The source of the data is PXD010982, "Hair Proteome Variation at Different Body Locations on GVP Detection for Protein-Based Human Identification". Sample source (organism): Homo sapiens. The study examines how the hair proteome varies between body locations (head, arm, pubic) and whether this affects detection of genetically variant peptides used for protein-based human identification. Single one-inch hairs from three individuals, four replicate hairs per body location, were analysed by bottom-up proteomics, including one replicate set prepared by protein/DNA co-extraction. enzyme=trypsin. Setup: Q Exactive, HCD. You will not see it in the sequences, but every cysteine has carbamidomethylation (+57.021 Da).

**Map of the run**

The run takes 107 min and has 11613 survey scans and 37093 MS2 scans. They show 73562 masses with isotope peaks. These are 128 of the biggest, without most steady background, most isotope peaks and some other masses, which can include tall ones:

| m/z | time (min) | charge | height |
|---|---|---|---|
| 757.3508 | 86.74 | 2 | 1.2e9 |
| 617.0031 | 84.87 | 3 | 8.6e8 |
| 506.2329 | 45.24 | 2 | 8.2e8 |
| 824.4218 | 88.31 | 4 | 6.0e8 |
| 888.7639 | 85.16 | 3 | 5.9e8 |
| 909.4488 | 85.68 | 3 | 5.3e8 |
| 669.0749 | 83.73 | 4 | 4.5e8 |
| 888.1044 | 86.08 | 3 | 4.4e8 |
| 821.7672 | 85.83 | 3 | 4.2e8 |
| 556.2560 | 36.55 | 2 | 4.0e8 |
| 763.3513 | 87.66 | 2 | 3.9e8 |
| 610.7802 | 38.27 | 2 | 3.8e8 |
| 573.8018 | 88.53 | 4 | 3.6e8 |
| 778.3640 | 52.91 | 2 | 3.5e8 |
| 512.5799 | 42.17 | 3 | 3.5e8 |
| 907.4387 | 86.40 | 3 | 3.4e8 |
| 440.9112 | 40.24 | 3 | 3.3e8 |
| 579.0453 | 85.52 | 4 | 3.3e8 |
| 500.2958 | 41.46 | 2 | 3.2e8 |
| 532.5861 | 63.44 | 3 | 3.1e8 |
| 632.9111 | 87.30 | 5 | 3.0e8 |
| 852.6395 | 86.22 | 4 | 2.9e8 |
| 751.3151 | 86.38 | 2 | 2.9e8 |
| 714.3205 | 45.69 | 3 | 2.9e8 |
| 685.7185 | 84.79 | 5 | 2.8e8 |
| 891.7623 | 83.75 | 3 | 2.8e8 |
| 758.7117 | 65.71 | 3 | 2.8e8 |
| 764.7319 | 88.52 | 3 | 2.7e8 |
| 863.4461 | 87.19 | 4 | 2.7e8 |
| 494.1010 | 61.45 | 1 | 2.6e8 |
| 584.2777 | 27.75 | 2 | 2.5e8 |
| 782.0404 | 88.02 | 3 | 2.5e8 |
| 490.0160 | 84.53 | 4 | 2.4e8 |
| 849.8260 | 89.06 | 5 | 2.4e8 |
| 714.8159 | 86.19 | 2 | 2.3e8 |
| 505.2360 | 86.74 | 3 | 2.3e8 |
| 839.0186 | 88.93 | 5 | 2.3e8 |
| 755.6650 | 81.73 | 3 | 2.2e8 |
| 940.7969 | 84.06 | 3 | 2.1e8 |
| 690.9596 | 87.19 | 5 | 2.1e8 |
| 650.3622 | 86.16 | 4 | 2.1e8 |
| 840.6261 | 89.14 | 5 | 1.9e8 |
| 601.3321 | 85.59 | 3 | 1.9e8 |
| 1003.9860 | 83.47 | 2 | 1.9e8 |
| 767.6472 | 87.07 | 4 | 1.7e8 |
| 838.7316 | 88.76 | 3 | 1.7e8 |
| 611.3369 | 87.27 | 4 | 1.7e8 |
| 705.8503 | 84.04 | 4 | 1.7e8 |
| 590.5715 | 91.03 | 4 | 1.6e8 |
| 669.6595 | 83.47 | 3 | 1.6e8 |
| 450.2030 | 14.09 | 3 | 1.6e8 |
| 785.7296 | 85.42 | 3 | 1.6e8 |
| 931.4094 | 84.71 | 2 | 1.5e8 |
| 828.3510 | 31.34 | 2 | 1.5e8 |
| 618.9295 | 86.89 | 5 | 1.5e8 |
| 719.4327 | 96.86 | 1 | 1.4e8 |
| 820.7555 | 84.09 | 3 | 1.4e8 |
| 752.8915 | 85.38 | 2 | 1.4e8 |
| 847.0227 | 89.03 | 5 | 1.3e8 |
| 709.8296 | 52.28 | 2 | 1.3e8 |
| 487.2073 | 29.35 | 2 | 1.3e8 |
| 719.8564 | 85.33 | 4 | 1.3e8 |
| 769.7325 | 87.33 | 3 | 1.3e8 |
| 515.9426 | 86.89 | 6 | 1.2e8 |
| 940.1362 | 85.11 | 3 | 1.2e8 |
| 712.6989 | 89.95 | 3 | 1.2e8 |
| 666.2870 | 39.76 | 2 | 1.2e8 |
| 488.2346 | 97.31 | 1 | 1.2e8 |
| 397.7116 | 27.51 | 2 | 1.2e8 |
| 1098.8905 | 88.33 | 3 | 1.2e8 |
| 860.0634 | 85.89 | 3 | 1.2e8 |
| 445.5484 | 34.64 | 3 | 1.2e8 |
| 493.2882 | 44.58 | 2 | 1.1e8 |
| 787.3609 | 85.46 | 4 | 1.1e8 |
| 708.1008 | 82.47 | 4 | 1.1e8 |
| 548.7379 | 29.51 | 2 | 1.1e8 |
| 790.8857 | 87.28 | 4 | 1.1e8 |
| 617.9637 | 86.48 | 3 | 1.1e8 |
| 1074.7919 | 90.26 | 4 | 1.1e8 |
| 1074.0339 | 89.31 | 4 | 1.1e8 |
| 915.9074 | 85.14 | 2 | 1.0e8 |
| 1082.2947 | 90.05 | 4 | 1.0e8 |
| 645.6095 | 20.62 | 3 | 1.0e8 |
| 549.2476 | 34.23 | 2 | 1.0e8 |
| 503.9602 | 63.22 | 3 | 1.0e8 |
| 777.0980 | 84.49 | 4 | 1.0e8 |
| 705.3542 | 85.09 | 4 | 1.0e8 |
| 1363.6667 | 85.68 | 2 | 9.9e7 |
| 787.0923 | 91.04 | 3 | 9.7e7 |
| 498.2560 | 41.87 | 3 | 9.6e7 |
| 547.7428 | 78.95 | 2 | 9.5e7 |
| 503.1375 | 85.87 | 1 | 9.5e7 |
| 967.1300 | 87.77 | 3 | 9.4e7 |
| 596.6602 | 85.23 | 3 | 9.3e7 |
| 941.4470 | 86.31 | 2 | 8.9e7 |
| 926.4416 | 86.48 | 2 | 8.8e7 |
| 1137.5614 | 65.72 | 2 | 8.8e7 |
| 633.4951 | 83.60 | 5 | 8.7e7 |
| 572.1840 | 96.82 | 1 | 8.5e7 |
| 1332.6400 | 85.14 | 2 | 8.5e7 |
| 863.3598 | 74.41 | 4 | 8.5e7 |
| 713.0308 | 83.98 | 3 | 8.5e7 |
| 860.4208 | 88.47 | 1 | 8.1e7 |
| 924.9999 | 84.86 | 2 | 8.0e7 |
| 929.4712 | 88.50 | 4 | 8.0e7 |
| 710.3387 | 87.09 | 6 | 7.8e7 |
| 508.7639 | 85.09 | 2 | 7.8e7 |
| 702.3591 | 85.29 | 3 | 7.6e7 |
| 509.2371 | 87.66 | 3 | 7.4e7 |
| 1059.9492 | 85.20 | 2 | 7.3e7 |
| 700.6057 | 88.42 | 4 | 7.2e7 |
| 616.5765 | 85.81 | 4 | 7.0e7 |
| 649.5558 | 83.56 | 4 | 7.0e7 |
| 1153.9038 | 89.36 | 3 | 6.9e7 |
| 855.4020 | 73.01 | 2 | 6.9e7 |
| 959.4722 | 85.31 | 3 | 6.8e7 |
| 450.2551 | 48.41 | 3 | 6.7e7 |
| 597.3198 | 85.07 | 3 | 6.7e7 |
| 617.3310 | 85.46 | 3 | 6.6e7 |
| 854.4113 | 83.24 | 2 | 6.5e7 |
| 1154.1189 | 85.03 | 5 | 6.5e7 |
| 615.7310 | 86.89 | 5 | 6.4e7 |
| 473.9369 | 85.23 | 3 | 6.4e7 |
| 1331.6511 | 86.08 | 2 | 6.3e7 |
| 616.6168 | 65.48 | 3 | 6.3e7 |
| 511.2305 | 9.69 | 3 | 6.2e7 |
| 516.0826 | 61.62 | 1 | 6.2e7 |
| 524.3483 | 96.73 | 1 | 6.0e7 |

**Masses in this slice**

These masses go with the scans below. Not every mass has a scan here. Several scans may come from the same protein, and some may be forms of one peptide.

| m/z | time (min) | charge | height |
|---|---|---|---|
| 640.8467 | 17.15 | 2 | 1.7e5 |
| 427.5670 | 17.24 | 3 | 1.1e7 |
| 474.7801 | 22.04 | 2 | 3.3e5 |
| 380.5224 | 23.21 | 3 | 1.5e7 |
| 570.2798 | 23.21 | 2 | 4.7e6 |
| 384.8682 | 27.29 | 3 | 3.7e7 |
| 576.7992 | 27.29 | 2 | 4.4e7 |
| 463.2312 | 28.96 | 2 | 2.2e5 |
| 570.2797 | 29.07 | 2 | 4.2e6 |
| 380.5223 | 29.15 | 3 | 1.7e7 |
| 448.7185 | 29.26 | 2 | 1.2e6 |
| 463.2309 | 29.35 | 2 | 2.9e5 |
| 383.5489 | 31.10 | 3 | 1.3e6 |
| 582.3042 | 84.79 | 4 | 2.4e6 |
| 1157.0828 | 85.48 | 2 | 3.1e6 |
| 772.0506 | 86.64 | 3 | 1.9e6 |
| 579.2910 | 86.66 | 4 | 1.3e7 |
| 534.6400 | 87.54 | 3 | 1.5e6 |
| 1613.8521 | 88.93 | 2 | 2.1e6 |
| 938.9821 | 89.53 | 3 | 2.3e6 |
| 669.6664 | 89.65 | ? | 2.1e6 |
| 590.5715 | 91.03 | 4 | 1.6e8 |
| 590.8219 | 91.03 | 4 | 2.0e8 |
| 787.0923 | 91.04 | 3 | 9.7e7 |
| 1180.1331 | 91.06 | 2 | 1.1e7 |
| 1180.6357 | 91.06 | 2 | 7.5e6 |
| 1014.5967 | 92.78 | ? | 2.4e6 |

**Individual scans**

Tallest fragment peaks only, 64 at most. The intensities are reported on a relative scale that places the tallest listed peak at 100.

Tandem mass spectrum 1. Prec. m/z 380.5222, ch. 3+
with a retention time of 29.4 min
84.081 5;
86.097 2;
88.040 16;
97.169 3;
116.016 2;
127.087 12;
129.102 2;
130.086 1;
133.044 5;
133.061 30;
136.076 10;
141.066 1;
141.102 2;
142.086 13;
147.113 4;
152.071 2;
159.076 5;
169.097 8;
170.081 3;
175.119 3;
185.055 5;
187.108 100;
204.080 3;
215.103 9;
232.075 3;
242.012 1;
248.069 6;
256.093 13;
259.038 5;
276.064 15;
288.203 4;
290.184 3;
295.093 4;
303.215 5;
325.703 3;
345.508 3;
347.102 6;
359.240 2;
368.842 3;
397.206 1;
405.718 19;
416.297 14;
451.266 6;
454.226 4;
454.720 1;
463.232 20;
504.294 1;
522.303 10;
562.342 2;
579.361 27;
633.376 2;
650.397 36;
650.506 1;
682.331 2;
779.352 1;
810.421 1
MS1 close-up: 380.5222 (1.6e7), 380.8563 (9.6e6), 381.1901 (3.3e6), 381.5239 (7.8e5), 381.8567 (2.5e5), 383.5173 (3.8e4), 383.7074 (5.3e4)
Potential peptides:
1. DVDCAYLRK, probability 0.99
Source protein: Keratin, type II cuticular Hb6 (KRT86, O43790) (or a close relative)
What each peak is:
ion	m/z
a2	187.108
y5	650.397
y4	579.361
y7^2	463.232
y6^2	405.718
a1	88.040
int. DC	276.064
y3	416.297
Imm-Y	136.076
b2	215.103
int. DC-CO	248.069
int. DCA	347.102
y2	303.215
Imm-C(cam)	133.044
Imm-K-NH3	84.081
y1	147.113
y7-H2O^2	454.226
int. CA-CO	204.080
int. CA	232.075
y4^2	290.184
y5^2	325.703
Imm-L/I	86.097
y5-NH3	633.376
y1-H2O	129.102
y6-NH3^2	397.206
int. AYLR	504.294
y7-NH3^2	454.720
y1-NH3	130.086
y6	810.421

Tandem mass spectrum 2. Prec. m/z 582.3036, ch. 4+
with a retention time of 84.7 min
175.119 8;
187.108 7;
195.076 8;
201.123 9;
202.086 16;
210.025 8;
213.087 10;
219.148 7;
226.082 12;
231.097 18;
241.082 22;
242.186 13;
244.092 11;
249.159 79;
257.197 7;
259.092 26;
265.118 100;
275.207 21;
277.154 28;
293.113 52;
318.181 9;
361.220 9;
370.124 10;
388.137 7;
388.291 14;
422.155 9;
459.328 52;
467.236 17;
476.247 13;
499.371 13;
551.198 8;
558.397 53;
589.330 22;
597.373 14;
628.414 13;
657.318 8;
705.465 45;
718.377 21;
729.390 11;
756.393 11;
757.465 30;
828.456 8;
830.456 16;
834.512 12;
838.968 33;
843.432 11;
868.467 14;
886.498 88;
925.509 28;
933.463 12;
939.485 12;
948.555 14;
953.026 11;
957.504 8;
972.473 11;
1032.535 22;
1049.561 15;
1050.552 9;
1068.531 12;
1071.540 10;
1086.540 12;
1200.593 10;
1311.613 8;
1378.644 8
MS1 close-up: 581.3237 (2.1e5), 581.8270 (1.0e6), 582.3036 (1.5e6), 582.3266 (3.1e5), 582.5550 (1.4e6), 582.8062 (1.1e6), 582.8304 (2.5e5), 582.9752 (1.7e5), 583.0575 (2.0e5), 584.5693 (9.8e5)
Potential peptides:
1. YEEEVSLRATAENEFVALKK, probability 0.99
Source protein: Keratin, type II cuticular Hb6 (KRT86, O43790) (or a close relative)
What each peak is:
ion	m/z
a2	265.118
y5	558.397
b2	293.113
y4	459.328
y6	705.465
y15^2	838.968
y2	275.207
y15-NH3^2	830.456
y8	948.555
y3	388.291
y7	834.512
y17^2	953.026
int. EEE-H2O	370.124
b3	422.155
int. FVA	318.181
b4	551.198
b12	1378.644
int. EEE	388.137
y2-H2O	257.197
Apparently also in the isolation window: VRLVEVGGDVQLDSVR, 3+, precursor 580.99. Ions: y1 175.119, y3 361.220, y4 476.247, y5 589.330, b5 597.373, b9 925.509

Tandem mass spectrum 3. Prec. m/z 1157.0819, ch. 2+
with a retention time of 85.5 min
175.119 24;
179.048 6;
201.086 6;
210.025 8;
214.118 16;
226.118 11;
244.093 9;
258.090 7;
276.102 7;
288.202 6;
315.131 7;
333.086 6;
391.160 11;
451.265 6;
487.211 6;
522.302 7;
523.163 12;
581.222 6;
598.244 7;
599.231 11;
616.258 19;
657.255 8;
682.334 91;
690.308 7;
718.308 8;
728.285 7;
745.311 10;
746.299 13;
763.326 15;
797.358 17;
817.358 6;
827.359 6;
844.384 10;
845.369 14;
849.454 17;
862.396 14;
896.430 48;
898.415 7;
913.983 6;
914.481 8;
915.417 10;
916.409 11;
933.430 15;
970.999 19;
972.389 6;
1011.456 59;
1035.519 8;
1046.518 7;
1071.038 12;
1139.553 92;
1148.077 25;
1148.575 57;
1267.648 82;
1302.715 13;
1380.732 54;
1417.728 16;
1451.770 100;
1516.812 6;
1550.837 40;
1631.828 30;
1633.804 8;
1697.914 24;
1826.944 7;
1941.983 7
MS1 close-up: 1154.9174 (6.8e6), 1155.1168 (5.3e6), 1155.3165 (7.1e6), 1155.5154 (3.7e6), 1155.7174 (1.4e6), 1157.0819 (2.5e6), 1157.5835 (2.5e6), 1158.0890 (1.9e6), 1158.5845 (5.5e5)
Potential peptides:
1. ATAENEFVALKKDVDCAYLR, probability 0.99
Source protein: Keratin, type II cuticular Hb6 (KRT86, O43790) (or a close relative)
What each peak is:
ion	m/z
y12	1451.770
y9	1139.553
y5	682.334
y10	1267.648
y8	1011.456
precursor-NH3^2	1148.575
y11	1380.732
y7	896.430
y13	1550.837
b15	1631.828
precursor-H2O^2	1148.077
y1	175.119
y14	1697.914
b6	616.258
y16^2	970.999
y14^2	849.454
y6	797.358
b13	1417.728
b9	933.430
b7	763.326
b8	862.396
b8-NH3	845.369
b12	1302.715
b7-NH3	746.299
y18^2	1071.038
b9-NH3	916.409
b6-NH3	599.231
b3-H2O	226.118
int. NEF	391.160
b9-H2O	915.417
b8-H2O	844.384
b7-H2O	745.311
int. EN	244.093
y15^2 isotope	914.481
y17^2	1035.519
b10	1046.518
int. AEN	315.131
b6-H2O	598.244
y4	522.302
y15	1826.944
y15^2	913.983
b14	1516.812
y3	451.265
y2	288.202
int. AE	201.086
b5	487.211

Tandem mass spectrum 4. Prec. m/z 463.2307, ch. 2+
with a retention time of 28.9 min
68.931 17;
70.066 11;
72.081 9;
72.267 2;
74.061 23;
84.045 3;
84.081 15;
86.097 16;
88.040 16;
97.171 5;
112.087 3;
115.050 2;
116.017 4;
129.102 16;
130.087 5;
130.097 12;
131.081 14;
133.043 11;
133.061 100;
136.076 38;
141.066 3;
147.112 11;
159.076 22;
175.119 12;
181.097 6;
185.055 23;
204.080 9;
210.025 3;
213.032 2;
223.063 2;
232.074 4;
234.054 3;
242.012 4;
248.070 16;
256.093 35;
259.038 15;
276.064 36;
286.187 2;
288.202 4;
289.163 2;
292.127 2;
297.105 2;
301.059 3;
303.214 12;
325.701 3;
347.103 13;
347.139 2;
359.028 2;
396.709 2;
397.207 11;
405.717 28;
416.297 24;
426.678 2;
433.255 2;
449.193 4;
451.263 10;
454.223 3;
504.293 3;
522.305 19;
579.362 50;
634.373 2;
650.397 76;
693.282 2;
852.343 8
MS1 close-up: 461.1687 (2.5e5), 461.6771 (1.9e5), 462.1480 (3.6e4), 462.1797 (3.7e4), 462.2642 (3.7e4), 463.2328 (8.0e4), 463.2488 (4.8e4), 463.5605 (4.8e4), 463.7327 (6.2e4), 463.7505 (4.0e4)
Compared with scan 1, the neutral mass is about 214.10 Da lighter. The peaks in common include scan 1's y1, y2, y3, y4, y5, y5^2 and y6^2.
Potential peptides:
1. DCAYLRK, probability 0.99
Source protein: Keratin, type II cuticular Hb6 (KRT86, O43790) (or a close relative)
What each peak is:
ion	m/z
y5	650.397
y4	579.362
Imm-Y	136.076
b2	276.064
y6^2	405.717
y3	416.297
Imm-L/I	86.097
a2	248.070
a1	88.040
y1-H2O	129.102
Imm-K-NH3	84.081
b3	347.103
y2	303.214
y1	147.112
Imm-C(cam)	133.043
y6-NH3^2	397.207
int. CA-CO	204.080
y1-NH3	130.087
int. CA	232.074
precursor-H2O^2	454.223
y5^2	325.701
int. AYLR	504.293
Imm-R-NH3	112.087
y2-NH3	286.187
int. YLR	433.255

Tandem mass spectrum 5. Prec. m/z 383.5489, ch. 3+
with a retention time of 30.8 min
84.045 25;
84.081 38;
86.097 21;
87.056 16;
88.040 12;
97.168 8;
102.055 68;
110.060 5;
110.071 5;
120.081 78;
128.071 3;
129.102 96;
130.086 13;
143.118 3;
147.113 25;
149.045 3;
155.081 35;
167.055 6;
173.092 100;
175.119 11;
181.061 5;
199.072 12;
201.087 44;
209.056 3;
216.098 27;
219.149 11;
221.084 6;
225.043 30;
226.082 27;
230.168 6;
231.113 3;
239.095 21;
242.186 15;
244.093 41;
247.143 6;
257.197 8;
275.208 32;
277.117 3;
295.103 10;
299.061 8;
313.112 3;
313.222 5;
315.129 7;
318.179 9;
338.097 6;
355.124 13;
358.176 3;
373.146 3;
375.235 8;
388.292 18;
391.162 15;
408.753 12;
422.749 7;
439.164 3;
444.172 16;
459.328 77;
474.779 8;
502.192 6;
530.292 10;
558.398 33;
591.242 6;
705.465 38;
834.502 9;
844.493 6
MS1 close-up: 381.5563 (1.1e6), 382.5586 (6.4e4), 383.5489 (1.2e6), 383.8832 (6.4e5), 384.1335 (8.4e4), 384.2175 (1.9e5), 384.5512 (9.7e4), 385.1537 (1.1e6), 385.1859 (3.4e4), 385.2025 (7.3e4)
Against scan 2, the neutral mass is about 1177.56 Da lighter. The peaks in common include that scan's y2, y3, y4, y5, y6 and y7. Shifted by that mass: that scan's b12 to 201.087 (b2 here).
Potential peptides:
1. AENEFVALKK, probability 0.99
Source protein: Keratin, type II cuticular Hb6 (KRT86, O43790) (or a close relative)
What each peak is:
ion	m/z
a2	173.092
y1-H2O	129.102
Imm-F	120.081
y4	459.328
Imm-E	102.055
b2	201.087
int. EN	244.093
y6	705.465
Imm-K-NH3	84.081
y5	558.398
y2	275.208
int. EN-CO	216.098
int. EN-H2O	226.082
y1	147.113
Imm-E-H2O	84.045
Imm-L/I	86.097
y3	388.292
b4	444.172
Imm-N	87.056
int. LK	242.186
int. NEF	391.162
y1-NH3	130.086
y7-H2O^2	408.753
int. FV-CO	219.149
y9-H2O^2	530.292
int. FVA	318.179
y7	834.502
y2-H2O	257.197
y8^2	474.779
b3	315.129
b5	591.242
int. FV	247.143
y4^2	230.168
int. ALK	313.222
int. EF	277.117

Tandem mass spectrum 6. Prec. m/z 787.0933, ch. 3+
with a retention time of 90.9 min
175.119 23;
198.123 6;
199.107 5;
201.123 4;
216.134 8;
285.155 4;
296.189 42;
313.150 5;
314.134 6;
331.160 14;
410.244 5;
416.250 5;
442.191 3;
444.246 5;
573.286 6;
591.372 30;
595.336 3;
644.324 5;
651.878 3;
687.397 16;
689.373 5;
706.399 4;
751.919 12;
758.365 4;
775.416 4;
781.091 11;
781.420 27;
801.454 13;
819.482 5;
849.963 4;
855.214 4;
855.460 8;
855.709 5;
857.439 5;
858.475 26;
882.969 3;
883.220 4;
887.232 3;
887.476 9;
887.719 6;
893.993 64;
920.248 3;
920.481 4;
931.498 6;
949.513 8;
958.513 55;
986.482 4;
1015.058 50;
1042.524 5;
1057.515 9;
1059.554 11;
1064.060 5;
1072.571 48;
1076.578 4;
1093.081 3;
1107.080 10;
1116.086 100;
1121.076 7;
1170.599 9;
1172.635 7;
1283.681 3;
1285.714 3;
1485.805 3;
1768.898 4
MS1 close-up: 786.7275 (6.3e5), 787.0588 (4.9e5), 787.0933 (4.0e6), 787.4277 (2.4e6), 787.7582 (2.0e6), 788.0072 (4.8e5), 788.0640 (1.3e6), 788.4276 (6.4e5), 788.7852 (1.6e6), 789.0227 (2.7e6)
Potential peptides:
1. KSDLEANVEALIQEIDFLRR, probability 0.99
Source protein: Keratin, type II cuticular Hb6 (KRT86, O43790) (or a close relative)
What each peak is:
ion	m/z
y19^2	1116.086
y15^2	893.993
y16^2	958.513
y17^2	1015.058
y18^2	1072.571
y4^2	296.189
y4	591.372
precursor-NH3^3	781.420
y14^2	858.475
y1	175.119
y11^2	687.397
b3	331.160
y13^2	801.454
y12^2	751.919
y8-NH3	1059.554
precursor-H2O^3	781.091
y19-H2O^2	1107.080
b10	1057.515
b11	1170.599
y16-H2O^2	949.513
b2	216.134
y9-NH3	1172.635
b3-NH3	314.134
b5	573.286
y7-NH3	931.498
b2-H2O	198.123
b4	444.246
b3-H2O	313.150
a4	416.250
y18-NH3^2	1064.060
y6^2	410.244
b8	857.439
b2-NH3	199.107
b6	644.324
y5-NH3	689.373
y6	819.482
y8	1076.578
b9	986.482
b16	1768.898
int. ANV	285.155
y14-NH3^2	849.963
b7	758.365
y5	706.399
y10-NH3	1285.714
b19^2	1093.081
b12	1283.681
y10^2	651.878
y12-NH3	1485.805
y9^2	595.336

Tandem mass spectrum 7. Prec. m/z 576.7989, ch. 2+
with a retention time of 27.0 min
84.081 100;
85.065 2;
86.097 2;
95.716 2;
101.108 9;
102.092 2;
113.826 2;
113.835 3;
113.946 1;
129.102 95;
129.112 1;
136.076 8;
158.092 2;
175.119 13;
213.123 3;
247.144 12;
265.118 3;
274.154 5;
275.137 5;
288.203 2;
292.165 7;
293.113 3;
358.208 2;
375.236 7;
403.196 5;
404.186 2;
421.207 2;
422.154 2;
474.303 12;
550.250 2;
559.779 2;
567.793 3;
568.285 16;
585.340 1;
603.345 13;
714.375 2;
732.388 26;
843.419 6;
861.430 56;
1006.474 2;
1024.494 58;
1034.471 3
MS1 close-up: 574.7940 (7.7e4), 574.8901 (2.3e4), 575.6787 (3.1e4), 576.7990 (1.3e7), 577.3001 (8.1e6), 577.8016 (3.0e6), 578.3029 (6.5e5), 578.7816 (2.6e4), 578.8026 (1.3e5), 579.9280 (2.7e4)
Potential peptides:
1. KYEEEVSLR, probability 0.99
Source protein: Keratin, type II cuticular Hb6 (KRT86, O43790) (or a close relative)
What each peak is:
ion	m/z
Imm-K-NH3	84.081
y8	1024.494
y7	861.430
y6	732.388
precursor-NH3^2	568.285
y5	603.345
y1	175.119
y4	474.303
a1	101.108
Imm-Y	136.076
y3	375.236
b2	292.165
y7-H2O	843.419
b2-NH3	275.137
b2-H2O	274.154
b3-H2O	403.196
precursor-H2O^2	567.793
int. YE-CO	265.118
int. YE	293.113
b3-NH3	404.186
b3	421.207
y8-H2O	1006.474
y6-H2O	714.375
Imm-L/I	86.097
y3-NH3	358.208
y1-NH3	158.092
int. YEE	422.154
y2	288.203
b4	550.250
y5-H2O	585.340
Imm-R	129.112

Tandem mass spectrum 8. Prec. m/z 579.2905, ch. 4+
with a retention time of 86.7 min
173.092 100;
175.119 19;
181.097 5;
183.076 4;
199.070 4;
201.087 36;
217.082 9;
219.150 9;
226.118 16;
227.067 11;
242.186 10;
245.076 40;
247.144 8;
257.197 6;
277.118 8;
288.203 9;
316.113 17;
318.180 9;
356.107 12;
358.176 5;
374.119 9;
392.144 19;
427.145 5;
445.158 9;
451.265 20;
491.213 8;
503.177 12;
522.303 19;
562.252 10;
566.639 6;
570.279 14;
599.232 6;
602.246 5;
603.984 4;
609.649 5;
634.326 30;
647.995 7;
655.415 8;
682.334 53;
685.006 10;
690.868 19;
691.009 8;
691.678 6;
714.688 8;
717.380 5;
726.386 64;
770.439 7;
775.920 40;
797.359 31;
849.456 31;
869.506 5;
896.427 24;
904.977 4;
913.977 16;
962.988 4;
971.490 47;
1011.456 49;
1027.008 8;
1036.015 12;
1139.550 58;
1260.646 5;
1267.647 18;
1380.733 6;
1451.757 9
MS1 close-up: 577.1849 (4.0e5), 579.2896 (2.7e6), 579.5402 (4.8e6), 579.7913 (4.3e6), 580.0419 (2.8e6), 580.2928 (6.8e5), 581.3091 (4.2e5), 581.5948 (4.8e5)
Relative to scan 3, the neutral mass is about 0.98 Da heavier. The peaks in common include that scan's y7, y8, y9, y10, y11, y12, y14^2 and y15^2. Shifted by that mass, divided by the ion's charge: scan 3's y16^2 to 971.490, y17^2 to 1036.015.
Potential peptides:
1. ATAEN[+0.9840]EFVALKKDVDCAYLR, probability 0.99
Source protein: Keratin, type II cuticular Hb6 (KRT86, O43790) (or a close relative)
What each peak is:
ion	m/z
b2	173.092
y12^2	726.386
y9	1139.550
y5	682.334
y8	1011.456
y16^2	971.490
int. EN[+0.9840]	245.076
y13^2	775.920
int. AE	201.087
y14^2	849.456
y6	797.359
y10^2	634.326
y7	896.427
y3	451.265
int. N[+0.9840]EF	392.144
y11^2	690.868
y1	175.119
y4	522.303
y10	1267.647
int. AEN[+0.9840]	316.113
b3-H2O	226.118
y15^2	913.977
y9^2	570.279
int. EN[+0.9840]E-H2O	356.107
y17^2	1036.015
int. EN[+0.9840]-H2O	227.067
int. LK	242.186
int. AEN[+0.9840]E	445.158
int. EN[+0.9840]-CO	217.082
int. EN[+0.9840]E	374.119
y2	288.203
int. FV-CO	219.150
int. FVA	318.180
y12	1451.757
y17^3	691.009
y17-H2O^2	1027.008
y18^3	714.688
int. EF	277.118
int. N[+0.9840]EFV	491.213
int. FV	247.144
y16^3	647.995
y14^3	566.639
y11	1380.733
int. KK	257.197
b6-H2O	599.232
y12-H2O^2	717.380
y15^3	609.649
int. AE-H2O	183.076
y15-H2O^2	904.977

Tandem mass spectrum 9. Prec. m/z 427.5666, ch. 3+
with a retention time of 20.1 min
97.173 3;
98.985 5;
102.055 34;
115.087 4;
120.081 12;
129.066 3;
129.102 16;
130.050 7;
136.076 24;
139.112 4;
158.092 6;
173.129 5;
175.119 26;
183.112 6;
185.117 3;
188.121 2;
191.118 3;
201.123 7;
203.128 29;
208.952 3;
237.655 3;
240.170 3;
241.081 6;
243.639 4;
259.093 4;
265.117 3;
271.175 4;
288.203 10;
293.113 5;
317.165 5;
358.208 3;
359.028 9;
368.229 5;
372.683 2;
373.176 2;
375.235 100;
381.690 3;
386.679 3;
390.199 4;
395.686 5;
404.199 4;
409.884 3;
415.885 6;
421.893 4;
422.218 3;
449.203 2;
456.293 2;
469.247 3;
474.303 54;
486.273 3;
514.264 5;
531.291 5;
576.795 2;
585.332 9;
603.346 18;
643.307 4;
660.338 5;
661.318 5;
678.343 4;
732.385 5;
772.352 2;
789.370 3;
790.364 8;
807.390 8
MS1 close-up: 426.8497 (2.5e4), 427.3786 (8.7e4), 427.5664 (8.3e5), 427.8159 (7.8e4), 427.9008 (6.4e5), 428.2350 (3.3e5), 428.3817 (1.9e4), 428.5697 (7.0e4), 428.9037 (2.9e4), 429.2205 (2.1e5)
Against scan 7, the neutral mass is about 128.09 Da heavier. Shared peaks include scan 7's y1, y2, y3, y4, y5 and y6. Moved by the same mass: scan 7's b4 to 678.343 (b5 here).
Potential peptides:
1. KKYEEEVSLR, probability 0.99
Source protein: Keratin, type II cuticular Hb6 (KRT86, O43790) (or a close relative)
What each peak is:
ion	m/z
y3	375.235
y4	474.303
Imm-E	102.055
y1	175.119
Imm-Y	136.076
y5	603.346
b2^2	129.102
y2	288.203
y5-H2O	585.332
b6	807.390
b6-NH3	790.364
int. SL	201.123
int. EE-H2O	241.081
y1-NH3	158.092
int. SL-H2O	183.112
int. SL-CO	173.129
int. YE	293.113
b5-NH3	661.318
b5-H2O	660.338
y6	732.385
b4-H2O	531.291
b6-NH3^2	395.686
int. EE	259.093
b6^2	404.199
b5	678.343
precursor-NH3^3	421.893
y2-NH3	271.175
y4^2	237.655
y3-NH3	358.208
y7-H2O^2	422.218
b2-NH3	240.170
b6-H2O	789.370
int. YE-CO	265.117
y3^2	188.121
y9^2	576.795
y4-H2O	456.293

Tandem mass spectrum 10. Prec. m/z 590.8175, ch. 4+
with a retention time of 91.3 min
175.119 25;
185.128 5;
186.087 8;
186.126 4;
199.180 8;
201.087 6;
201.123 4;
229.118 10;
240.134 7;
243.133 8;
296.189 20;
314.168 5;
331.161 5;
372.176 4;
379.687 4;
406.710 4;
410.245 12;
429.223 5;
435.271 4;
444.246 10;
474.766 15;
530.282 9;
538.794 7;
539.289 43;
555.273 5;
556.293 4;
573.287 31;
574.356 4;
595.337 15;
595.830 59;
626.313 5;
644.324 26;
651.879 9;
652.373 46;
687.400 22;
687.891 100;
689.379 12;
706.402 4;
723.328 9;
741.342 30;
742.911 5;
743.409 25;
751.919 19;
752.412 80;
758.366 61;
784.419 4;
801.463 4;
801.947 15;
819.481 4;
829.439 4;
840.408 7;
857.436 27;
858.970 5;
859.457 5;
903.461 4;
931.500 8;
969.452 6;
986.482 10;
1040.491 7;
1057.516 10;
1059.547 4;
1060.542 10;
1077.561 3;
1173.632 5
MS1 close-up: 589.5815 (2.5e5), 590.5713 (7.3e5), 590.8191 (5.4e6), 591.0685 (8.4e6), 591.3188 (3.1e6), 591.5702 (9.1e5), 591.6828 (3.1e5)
Against scan 6, this peptide measures about 0.98 Da heavier. The peaks in common include scan 6's b8, b9, b10, y1, y4^2, y5, y6 and y6^2. Moved by the same mass, divided by the ion's charge: scan 6's y8 to 1077.561, y9^2 to 595.830, y10^2 to 652.373, y11^2 to 687.891, y12^2 to 752.412.
Potential peptides:
1. KSDLEANVEALIQ[+0.9840]EIDFLRR, probability 0.99
Source protein: Keratin, type II cuticular Hb6 (KRT86, O43790) (or a close relative)
What each peak is:
ion	m/z
y11^2	687.891
y12^2	752.412
b7	758.366
y9^2	595.830
y10^2	652.373
y8^2	539.289
b5	573.287
b7-NH3	741.342
b8	857.436
b6	644.324
y1	175.119
y12-H2O^2	743.409
y4^2	296.189
y7^2	474.766
y13^2	801.947
y6^2	410.245
y5-NH3	689.379
b4	444.246
b10	1057.516
b9	986.482
int. DL	229.118
y8-NH3	1060.542
y8-H2O^2	530.282
int. AN	186.087
int. LE	243.133
y7-NH3	931.500
b10-NH3	1040.491
b8-NH3	840.408
b9-NH3	969.452
int. EA	201.087
int. LEA	314.168
int. AL	185.128
b8^2	429.223
y14^2	858.970
y9-NH3	1173.632
b6-H2O	626.313
b5-H2O	555.273
b3	331.161
int. DL-CO	201.123
int. IQ[+0.9840]E	372.176
b7^2	379.687
y6	819.481
y5	706.402
a8	829.439
y8	1077.561

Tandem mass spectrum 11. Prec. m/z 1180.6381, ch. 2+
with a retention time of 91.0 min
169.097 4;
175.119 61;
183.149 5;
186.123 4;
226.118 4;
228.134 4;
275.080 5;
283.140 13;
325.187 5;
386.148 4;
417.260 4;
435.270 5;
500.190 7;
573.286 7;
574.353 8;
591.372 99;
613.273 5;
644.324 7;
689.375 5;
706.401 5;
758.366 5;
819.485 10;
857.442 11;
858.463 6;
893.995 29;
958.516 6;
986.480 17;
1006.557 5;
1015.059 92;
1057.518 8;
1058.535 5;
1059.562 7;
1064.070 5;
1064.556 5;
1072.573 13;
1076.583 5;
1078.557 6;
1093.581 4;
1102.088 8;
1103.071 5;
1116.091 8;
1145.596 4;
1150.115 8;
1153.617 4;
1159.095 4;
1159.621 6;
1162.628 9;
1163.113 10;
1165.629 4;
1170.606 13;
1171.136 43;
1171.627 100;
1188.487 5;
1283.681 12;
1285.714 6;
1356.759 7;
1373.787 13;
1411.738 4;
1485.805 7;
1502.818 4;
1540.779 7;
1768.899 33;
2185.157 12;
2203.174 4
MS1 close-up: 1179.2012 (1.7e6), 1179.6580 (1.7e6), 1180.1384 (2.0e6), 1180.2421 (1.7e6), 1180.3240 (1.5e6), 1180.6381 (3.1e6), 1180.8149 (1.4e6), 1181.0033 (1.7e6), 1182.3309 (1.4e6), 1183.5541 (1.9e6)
Potential peptides:
1. KSDLEANVEALIQEIDFLRR at M+1, probability 0.99
Source protein: Keratin, type II cuticular Hb6 (KRT86, O43790) (or a close relative)
What each peak is:
ion	m/z
precursor-NH3^2	1171.627
y4	591.372
y17^2	1015.059
y1	175.119
precursor-H2O^2	1171.136
b16	1768.899
y15^2	893.995
b9	986.480
y11	1373.787
b11	1170.606
y18^2	1072.573
b19	2185.157
b12	1283.681
b8	857.442
y6	819.485
y19^2	1116.091
b10	1057.518
y4-NH3	574.353
b6	644.324
b5	573.286
y12-NH3	1485.805
y8-NH3	1059.562
b14	1540.779
y11-NH3	1356.759
y16^2	958.516
y10-NH3	1285.714
y14^2	858.463
b7	758.366
y5-NH3	689.375
y5	706.401
y8	1076.583
y18-NH3^2	1064.070
y17-NH3^2	1006.557
y12	1502.818
b13	1411.738
int. FLR	417.260

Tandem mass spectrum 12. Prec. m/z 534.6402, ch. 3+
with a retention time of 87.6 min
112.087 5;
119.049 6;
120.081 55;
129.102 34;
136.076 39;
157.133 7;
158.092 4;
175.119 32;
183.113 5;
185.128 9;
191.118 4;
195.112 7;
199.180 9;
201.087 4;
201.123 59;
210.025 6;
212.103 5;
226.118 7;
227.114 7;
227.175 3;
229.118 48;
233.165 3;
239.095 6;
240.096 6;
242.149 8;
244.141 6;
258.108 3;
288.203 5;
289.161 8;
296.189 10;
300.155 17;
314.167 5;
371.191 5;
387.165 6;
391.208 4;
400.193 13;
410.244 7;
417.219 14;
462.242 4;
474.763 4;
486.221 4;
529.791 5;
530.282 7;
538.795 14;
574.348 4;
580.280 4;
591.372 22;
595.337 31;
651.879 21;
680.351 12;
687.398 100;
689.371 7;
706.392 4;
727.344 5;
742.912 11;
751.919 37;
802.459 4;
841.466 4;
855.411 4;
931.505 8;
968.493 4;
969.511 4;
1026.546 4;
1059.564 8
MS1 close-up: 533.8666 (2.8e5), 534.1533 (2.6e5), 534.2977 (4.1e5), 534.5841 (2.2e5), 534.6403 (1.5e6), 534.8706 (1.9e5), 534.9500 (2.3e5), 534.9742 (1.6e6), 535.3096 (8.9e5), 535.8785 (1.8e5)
Against scan 6, the neutral mass is about 757.36 Da lighter. The peaks in common include scan 6's y4, y4^2, y5, y6^2, y9^2, y10^2, y11^2 and y12^2. Moved by the same mass: scan 6's b9 to 229.118 (b2 here), b10 to 300.155 (b3 here).
Potential peptides:
1. VEALIQEIDFLRR, probability 0.99
Source protein: Keratin, type II cuticular Hb6 (KRT86, O43790) (or a close relative)
What each peak is:
ion	m/z
y11^2	687.398
a2	201.123
Imm-F	120.081
b2	229.118
y12^2	751.919
y1	175.119
y9^2	595.337
y4	591.372
y10^2	651.879
b3	300.155
y8^2	538.795
y12-H2O^2	742.912
y4^2	296.189
int. LI-CO	199.180
int. AL	185.128
y7-NH3	931.505
y8-NH3	1059.564
int. IQ	242.149
y8-NH3^2	530.282
y5-NH3	689.371
y6^2	410.244
int. AL-CO	157.133
int. QE-H2O	240.096
Imm-R-NH3	112.087
y8-H2O^2	529.791
int. IQE	371.191
int. EA	201.087
y6-NH3	802.459
y4-NH3	574.348
y1-NH3	158.092
y5	706.392
y7^2	474.763
int. QEID	486.221
int. QE	258.108
int. LI	227.175

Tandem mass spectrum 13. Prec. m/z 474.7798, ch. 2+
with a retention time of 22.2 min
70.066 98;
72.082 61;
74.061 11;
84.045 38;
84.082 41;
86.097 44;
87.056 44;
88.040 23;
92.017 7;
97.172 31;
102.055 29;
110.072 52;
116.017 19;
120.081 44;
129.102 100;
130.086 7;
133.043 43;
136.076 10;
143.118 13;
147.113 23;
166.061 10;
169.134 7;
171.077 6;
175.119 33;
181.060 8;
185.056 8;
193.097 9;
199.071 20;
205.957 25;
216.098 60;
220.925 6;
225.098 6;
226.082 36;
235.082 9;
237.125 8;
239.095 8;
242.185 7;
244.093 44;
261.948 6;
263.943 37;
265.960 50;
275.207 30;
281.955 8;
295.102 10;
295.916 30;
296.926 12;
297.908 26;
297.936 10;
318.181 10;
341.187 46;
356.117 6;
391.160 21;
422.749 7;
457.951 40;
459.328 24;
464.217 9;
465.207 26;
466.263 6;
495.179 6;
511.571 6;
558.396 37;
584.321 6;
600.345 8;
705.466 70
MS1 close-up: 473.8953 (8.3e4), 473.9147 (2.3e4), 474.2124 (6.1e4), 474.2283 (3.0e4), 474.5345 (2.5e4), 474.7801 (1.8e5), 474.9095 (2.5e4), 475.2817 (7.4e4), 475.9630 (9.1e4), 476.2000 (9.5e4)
Compared with scan 5, the neutral mass is about 200.08 Da lighter. Recurring here: scan 5's y1, y2, y4, y5 and y6. Moved by the same mass: scan 5's b4 to 244.093 (b2 here), b5 to 391.160 (b3 here).
Potential peptides:
1. NEFVALKK, probability 0.98
Source protein: Keratin, type II cuticular Hb6 (KRT86, O43790) (or a close relative)
What each peak is:
ion	m/z
y1-H2O	129.102
y6	705.466
Imm-V	72.082
a2	216.098
Imm-L/I	86.097
a1	87.056
b2	244.093
Imm-F	120.081
Imm-K-NH3	84.082
Imm-E-H2O	84.045
y5	558.396
b2-H2O	226.082
y2	275.207
Imm-E	102.055
y4	459.328
y1	147.113
b3	391.160
int. FVA	318.181
y1-NH3	130.086
precursor-NH3^2	466.263

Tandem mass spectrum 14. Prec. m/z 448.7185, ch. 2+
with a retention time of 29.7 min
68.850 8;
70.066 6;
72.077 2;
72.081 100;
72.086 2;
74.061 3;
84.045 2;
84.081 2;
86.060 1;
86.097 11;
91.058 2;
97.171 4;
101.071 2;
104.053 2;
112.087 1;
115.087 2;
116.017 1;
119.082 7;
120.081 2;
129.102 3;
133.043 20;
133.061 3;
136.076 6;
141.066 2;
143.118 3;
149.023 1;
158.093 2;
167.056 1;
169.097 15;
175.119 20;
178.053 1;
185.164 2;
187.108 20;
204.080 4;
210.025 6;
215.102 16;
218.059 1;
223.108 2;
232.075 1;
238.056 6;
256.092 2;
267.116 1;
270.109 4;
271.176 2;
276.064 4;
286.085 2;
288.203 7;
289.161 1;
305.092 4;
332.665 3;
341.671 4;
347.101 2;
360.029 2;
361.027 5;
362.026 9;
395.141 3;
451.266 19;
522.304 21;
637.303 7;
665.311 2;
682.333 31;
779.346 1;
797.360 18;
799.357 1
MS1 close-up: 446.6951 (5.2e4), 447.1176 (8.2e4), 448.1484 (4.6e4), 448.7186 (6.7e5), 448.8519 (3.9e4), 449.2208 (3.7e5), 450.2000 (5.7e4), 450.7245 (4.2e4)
Against scan 3, this peptide measures about 1416.73 Da lighter. Shared peaks include that scan's y1, y2, y3, y4, y5 and y6. Shifted by that mass: scan 3's b15 to 215.102 (b2 here).
Potential peptides:
1. VDCAYLR, probability 0.99
Source protein: Keratin, type II cuticular Hb6 (KRT86, O43790) (or a close relative)
What each peak is:
ion	m/z
Imm-V	72.081
y5	682.333
y4	522.304
a2	187.108
y1	175.119
Imm-C(cam)	133.043
y3	451.266
y6	797.360
b2	215.102
Imm-L/I	86.097
y2	288.203
Imm-Y	136.076
int. CA-CO	204.080
int. DC	276.064
y5^2	341.671
int. CAY	395.141
y1-NH3	158.093
y2-NH3	271.176
int. DCA	347.101
y5-NH3	665.311
Imm-R-NH3	112.087
y6-H2O	779.346
int. CA	232.075

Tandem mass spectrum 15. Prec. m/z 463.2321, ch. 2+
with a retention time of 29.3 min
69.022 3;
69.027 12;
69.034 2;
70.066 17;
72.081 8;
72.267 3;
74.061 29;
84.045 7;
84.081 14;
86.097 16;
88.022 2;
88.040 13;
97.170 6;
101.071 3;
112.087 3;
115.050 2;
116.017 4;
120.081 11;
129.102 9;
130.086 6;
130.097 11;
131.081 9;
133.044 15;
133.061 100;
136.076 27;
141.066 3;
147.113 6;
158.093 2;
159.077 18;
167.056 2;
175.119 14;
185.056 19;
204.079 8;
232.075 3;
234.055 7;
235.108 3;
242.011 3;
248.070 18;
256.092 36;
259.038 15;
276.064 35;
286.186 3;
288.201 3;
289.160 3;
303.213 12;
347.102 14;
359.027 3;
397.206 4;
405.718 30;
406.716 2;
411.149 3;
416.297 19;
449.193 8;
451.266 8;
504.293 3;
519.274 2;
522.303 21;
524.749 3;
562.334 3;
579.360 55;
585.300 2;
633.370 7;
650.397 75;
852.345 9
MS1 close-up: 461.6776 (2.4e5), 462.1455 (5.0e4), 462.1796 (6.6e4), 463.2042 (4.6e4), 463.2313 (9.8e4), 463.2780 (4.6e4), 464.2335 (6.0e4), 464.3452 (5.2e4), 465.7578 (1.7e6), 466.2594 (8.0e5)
The same precursor as scan 4 and at about the same time. Shared peaks include scan 4's b2, b3, y1, y2, y3, y4, y5 and y6^2.
Potential peptides:
1. DCAYLRK, probability 0.99
Source protein: Keratin, type II cuticular Hb6 (KRT86, O43790) (or a close relative)
What each peak is:
ion	m/z
y5	650.397
y4	579.360
b2	276.064
y6^2	405.718
Imm-Y	136.076
y3	416.297
a2	248.070
Imm-L/I	86.097
Imm-C(cam)	133.044
b3	347.102
Imm-K-NH3	84.081
a1	88.040
y2	303.213
y1-H2O	129.102
int. CA-CO	204.079
y5-NH3	633.370
y1-NH3	130.086
y1	147.113
y6-NH3^2	397.206
int. AYLR	504.293
int. CA	232.075
Imm-R-NH3	112.087
y4-NH3	562.334
int. AY	235.108
y2-NH3	286.186

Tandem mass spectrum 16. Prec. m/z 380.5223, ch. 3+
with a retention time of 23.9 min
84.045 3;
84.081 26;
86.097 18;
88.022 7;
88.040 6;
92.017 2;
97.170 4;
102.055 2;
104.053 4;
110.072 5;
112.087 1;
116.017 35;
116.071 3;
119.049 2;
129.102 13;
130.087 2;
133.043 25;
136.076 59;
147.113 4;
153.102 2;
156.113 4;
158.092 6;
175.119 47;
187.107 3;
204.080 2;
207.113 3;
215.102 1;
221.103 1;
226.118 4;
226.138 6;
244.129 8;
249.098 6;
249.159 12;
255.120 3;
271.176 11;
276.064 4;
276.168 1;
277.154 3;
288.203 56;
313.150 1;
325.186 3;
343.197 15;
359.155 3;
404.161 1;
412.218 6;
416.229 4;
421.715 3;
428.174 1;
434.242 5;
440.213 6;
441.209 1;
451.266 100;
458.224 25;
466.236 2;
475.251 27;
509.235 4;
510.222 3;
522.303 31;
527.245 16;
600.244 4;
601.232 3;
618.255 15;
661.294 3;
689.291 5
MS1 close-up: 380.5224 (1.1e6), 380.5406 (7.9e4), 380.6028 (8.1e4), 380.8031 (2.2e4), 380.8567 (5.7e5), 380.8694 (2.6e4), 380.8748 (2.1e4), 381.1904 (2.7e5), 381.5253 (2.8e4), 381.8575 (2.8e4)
Relative to scan 14, the neutral mass is about 243.12 Da heavier. The peaks in common include scan 14's y1, y2, y3 and y4. Shifted by that mass: that scan's b2 to 458.224 (b4 here).
Potential peptides:
1. KDVDCAYLR, probability 0.99
Source protein: Keratin, type II cuticular Hb6 (KRT86, O43790) (or a close relative)
What each peak is:
ion	m/z
y3	451.266
Imm-Y	136.076
y2	288.203
y1	175.119
y4	522.303
Imm-K-NH3	84.081
Imm-C(cam)	133.043
b4	458.224
Imm-L/I	86.097
b3	343.197
b5	618.255
int. YL-CO	249.159
y2-NH3	271.176
b2	244.129
Imm-D	88.040
y1-NH3	158.092
b4-H2O	440.213
y3^2	226.138
y3-NH3	434.242
b6	689.291
int. DC	276.064
b2-H2O	226.118
b5-H2O	600.244
b5-NH3	601.232
int. YL	277.154
b3-H2O	325.186
a6	661.294
int. DV-CO	187.107
int. DV	215.102
b4-NH3^2	221.103
Imm-R-NH3	112.087

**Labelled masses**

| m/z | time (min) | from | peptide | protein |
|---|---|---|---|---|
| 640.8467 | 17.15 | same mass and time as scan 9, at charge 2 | KKYEEEVSLR | KRT86 (or a close relative) |
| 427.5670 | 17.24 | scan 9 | KKYEEEVSLR | KRT86 (or a close relative) |
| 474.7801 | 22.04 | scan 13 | NEFVALKK | KRT86 (or a close relative) |
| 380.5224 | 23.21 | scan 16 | KDVDCAYLR | KRT86 (or a close relative) |
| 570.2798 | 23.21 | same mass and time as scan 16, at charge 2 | KDVDCAYLR | KRT86 (or a close relative) |
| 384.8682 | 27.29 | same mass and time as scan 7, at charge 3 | KYEEEVSLR | KRT86 (or a close relative) |
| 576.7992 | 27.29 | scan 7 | KYEEEVSLR | KRT86 (or a close relative) |
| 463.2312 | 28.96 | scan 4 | DCAYLRK | KRT86 (or a close relative) |
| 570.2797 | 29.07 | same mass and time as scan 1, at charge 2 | DVDCAYLRK | KRT86 (or a close relative) |
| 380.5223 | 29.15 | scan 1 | DVDCAYLRK | KRT86 (or a close relative) |
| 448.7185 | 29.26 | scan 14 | VDCAYLR | KRT86 (or a close relative) |
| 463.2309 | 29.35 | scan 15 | DCAYLRK | KRT86 (or a close relative) |
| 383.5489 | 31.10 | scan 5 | AENEFVALKK | KRT86 (or a close relative) |
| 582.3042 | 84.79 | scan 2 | YEEEVSLRATAENEFVALKK | KRT86 (or a close relative) |
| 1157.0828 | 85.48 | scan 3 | ATAENEFVALKKDVDCAYLR | KRT86 (or a close relative) |
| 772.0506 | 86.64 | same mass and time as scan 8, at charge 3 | ATAEN[+0.9840]EFVALKKDVDCAYLR | KRT86 (or a close relative) |
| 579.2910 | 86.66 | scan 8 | ATAEN[+0.9840]EFVALKKDVDCAYLR | KRT86 (or a close relative) |
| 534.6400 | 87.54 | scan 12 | VEALIQEIDFLRR | KRT86 (or a close relative) |
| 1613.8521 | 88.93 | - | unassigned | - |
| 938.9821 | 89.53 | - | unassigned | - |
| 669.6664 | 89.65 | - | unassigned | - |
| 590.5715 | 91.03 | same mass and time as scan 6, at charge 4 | KSDLEANVEALIQEIDFLRR | KRT86 (or a close relative) |
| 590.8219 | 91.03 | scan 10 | KSDLEANVEALIQ[+0.9840]EIDFLRR | KRT86 (or a close relative) |
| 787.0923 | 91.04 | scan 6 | KSDLEANVEALIQEIDFLRR | KRT86 (or a close relative) |
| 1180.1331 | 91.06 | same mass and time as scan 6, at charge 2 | KSDLEANVEALIQEIDFLRR | KRT86 (or a close relative) |
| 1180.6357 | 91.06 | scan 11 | KSDLEANVEALIQEIDFLRR at M+1 | KRT86 (or a close relative) |
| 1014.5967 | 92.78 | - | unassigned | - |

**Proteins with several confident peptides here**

- Scans 1, 2, 3, 4, 5, 6, 7, 8, 9, 10, 11, 12, 13, 14, 15 and 16: 12 peptides of Keratin, type II cuticular Hb6 (KRT86, O43790). These scans cover residues 192-241 of its 486 residues. Each could also come from a close relative.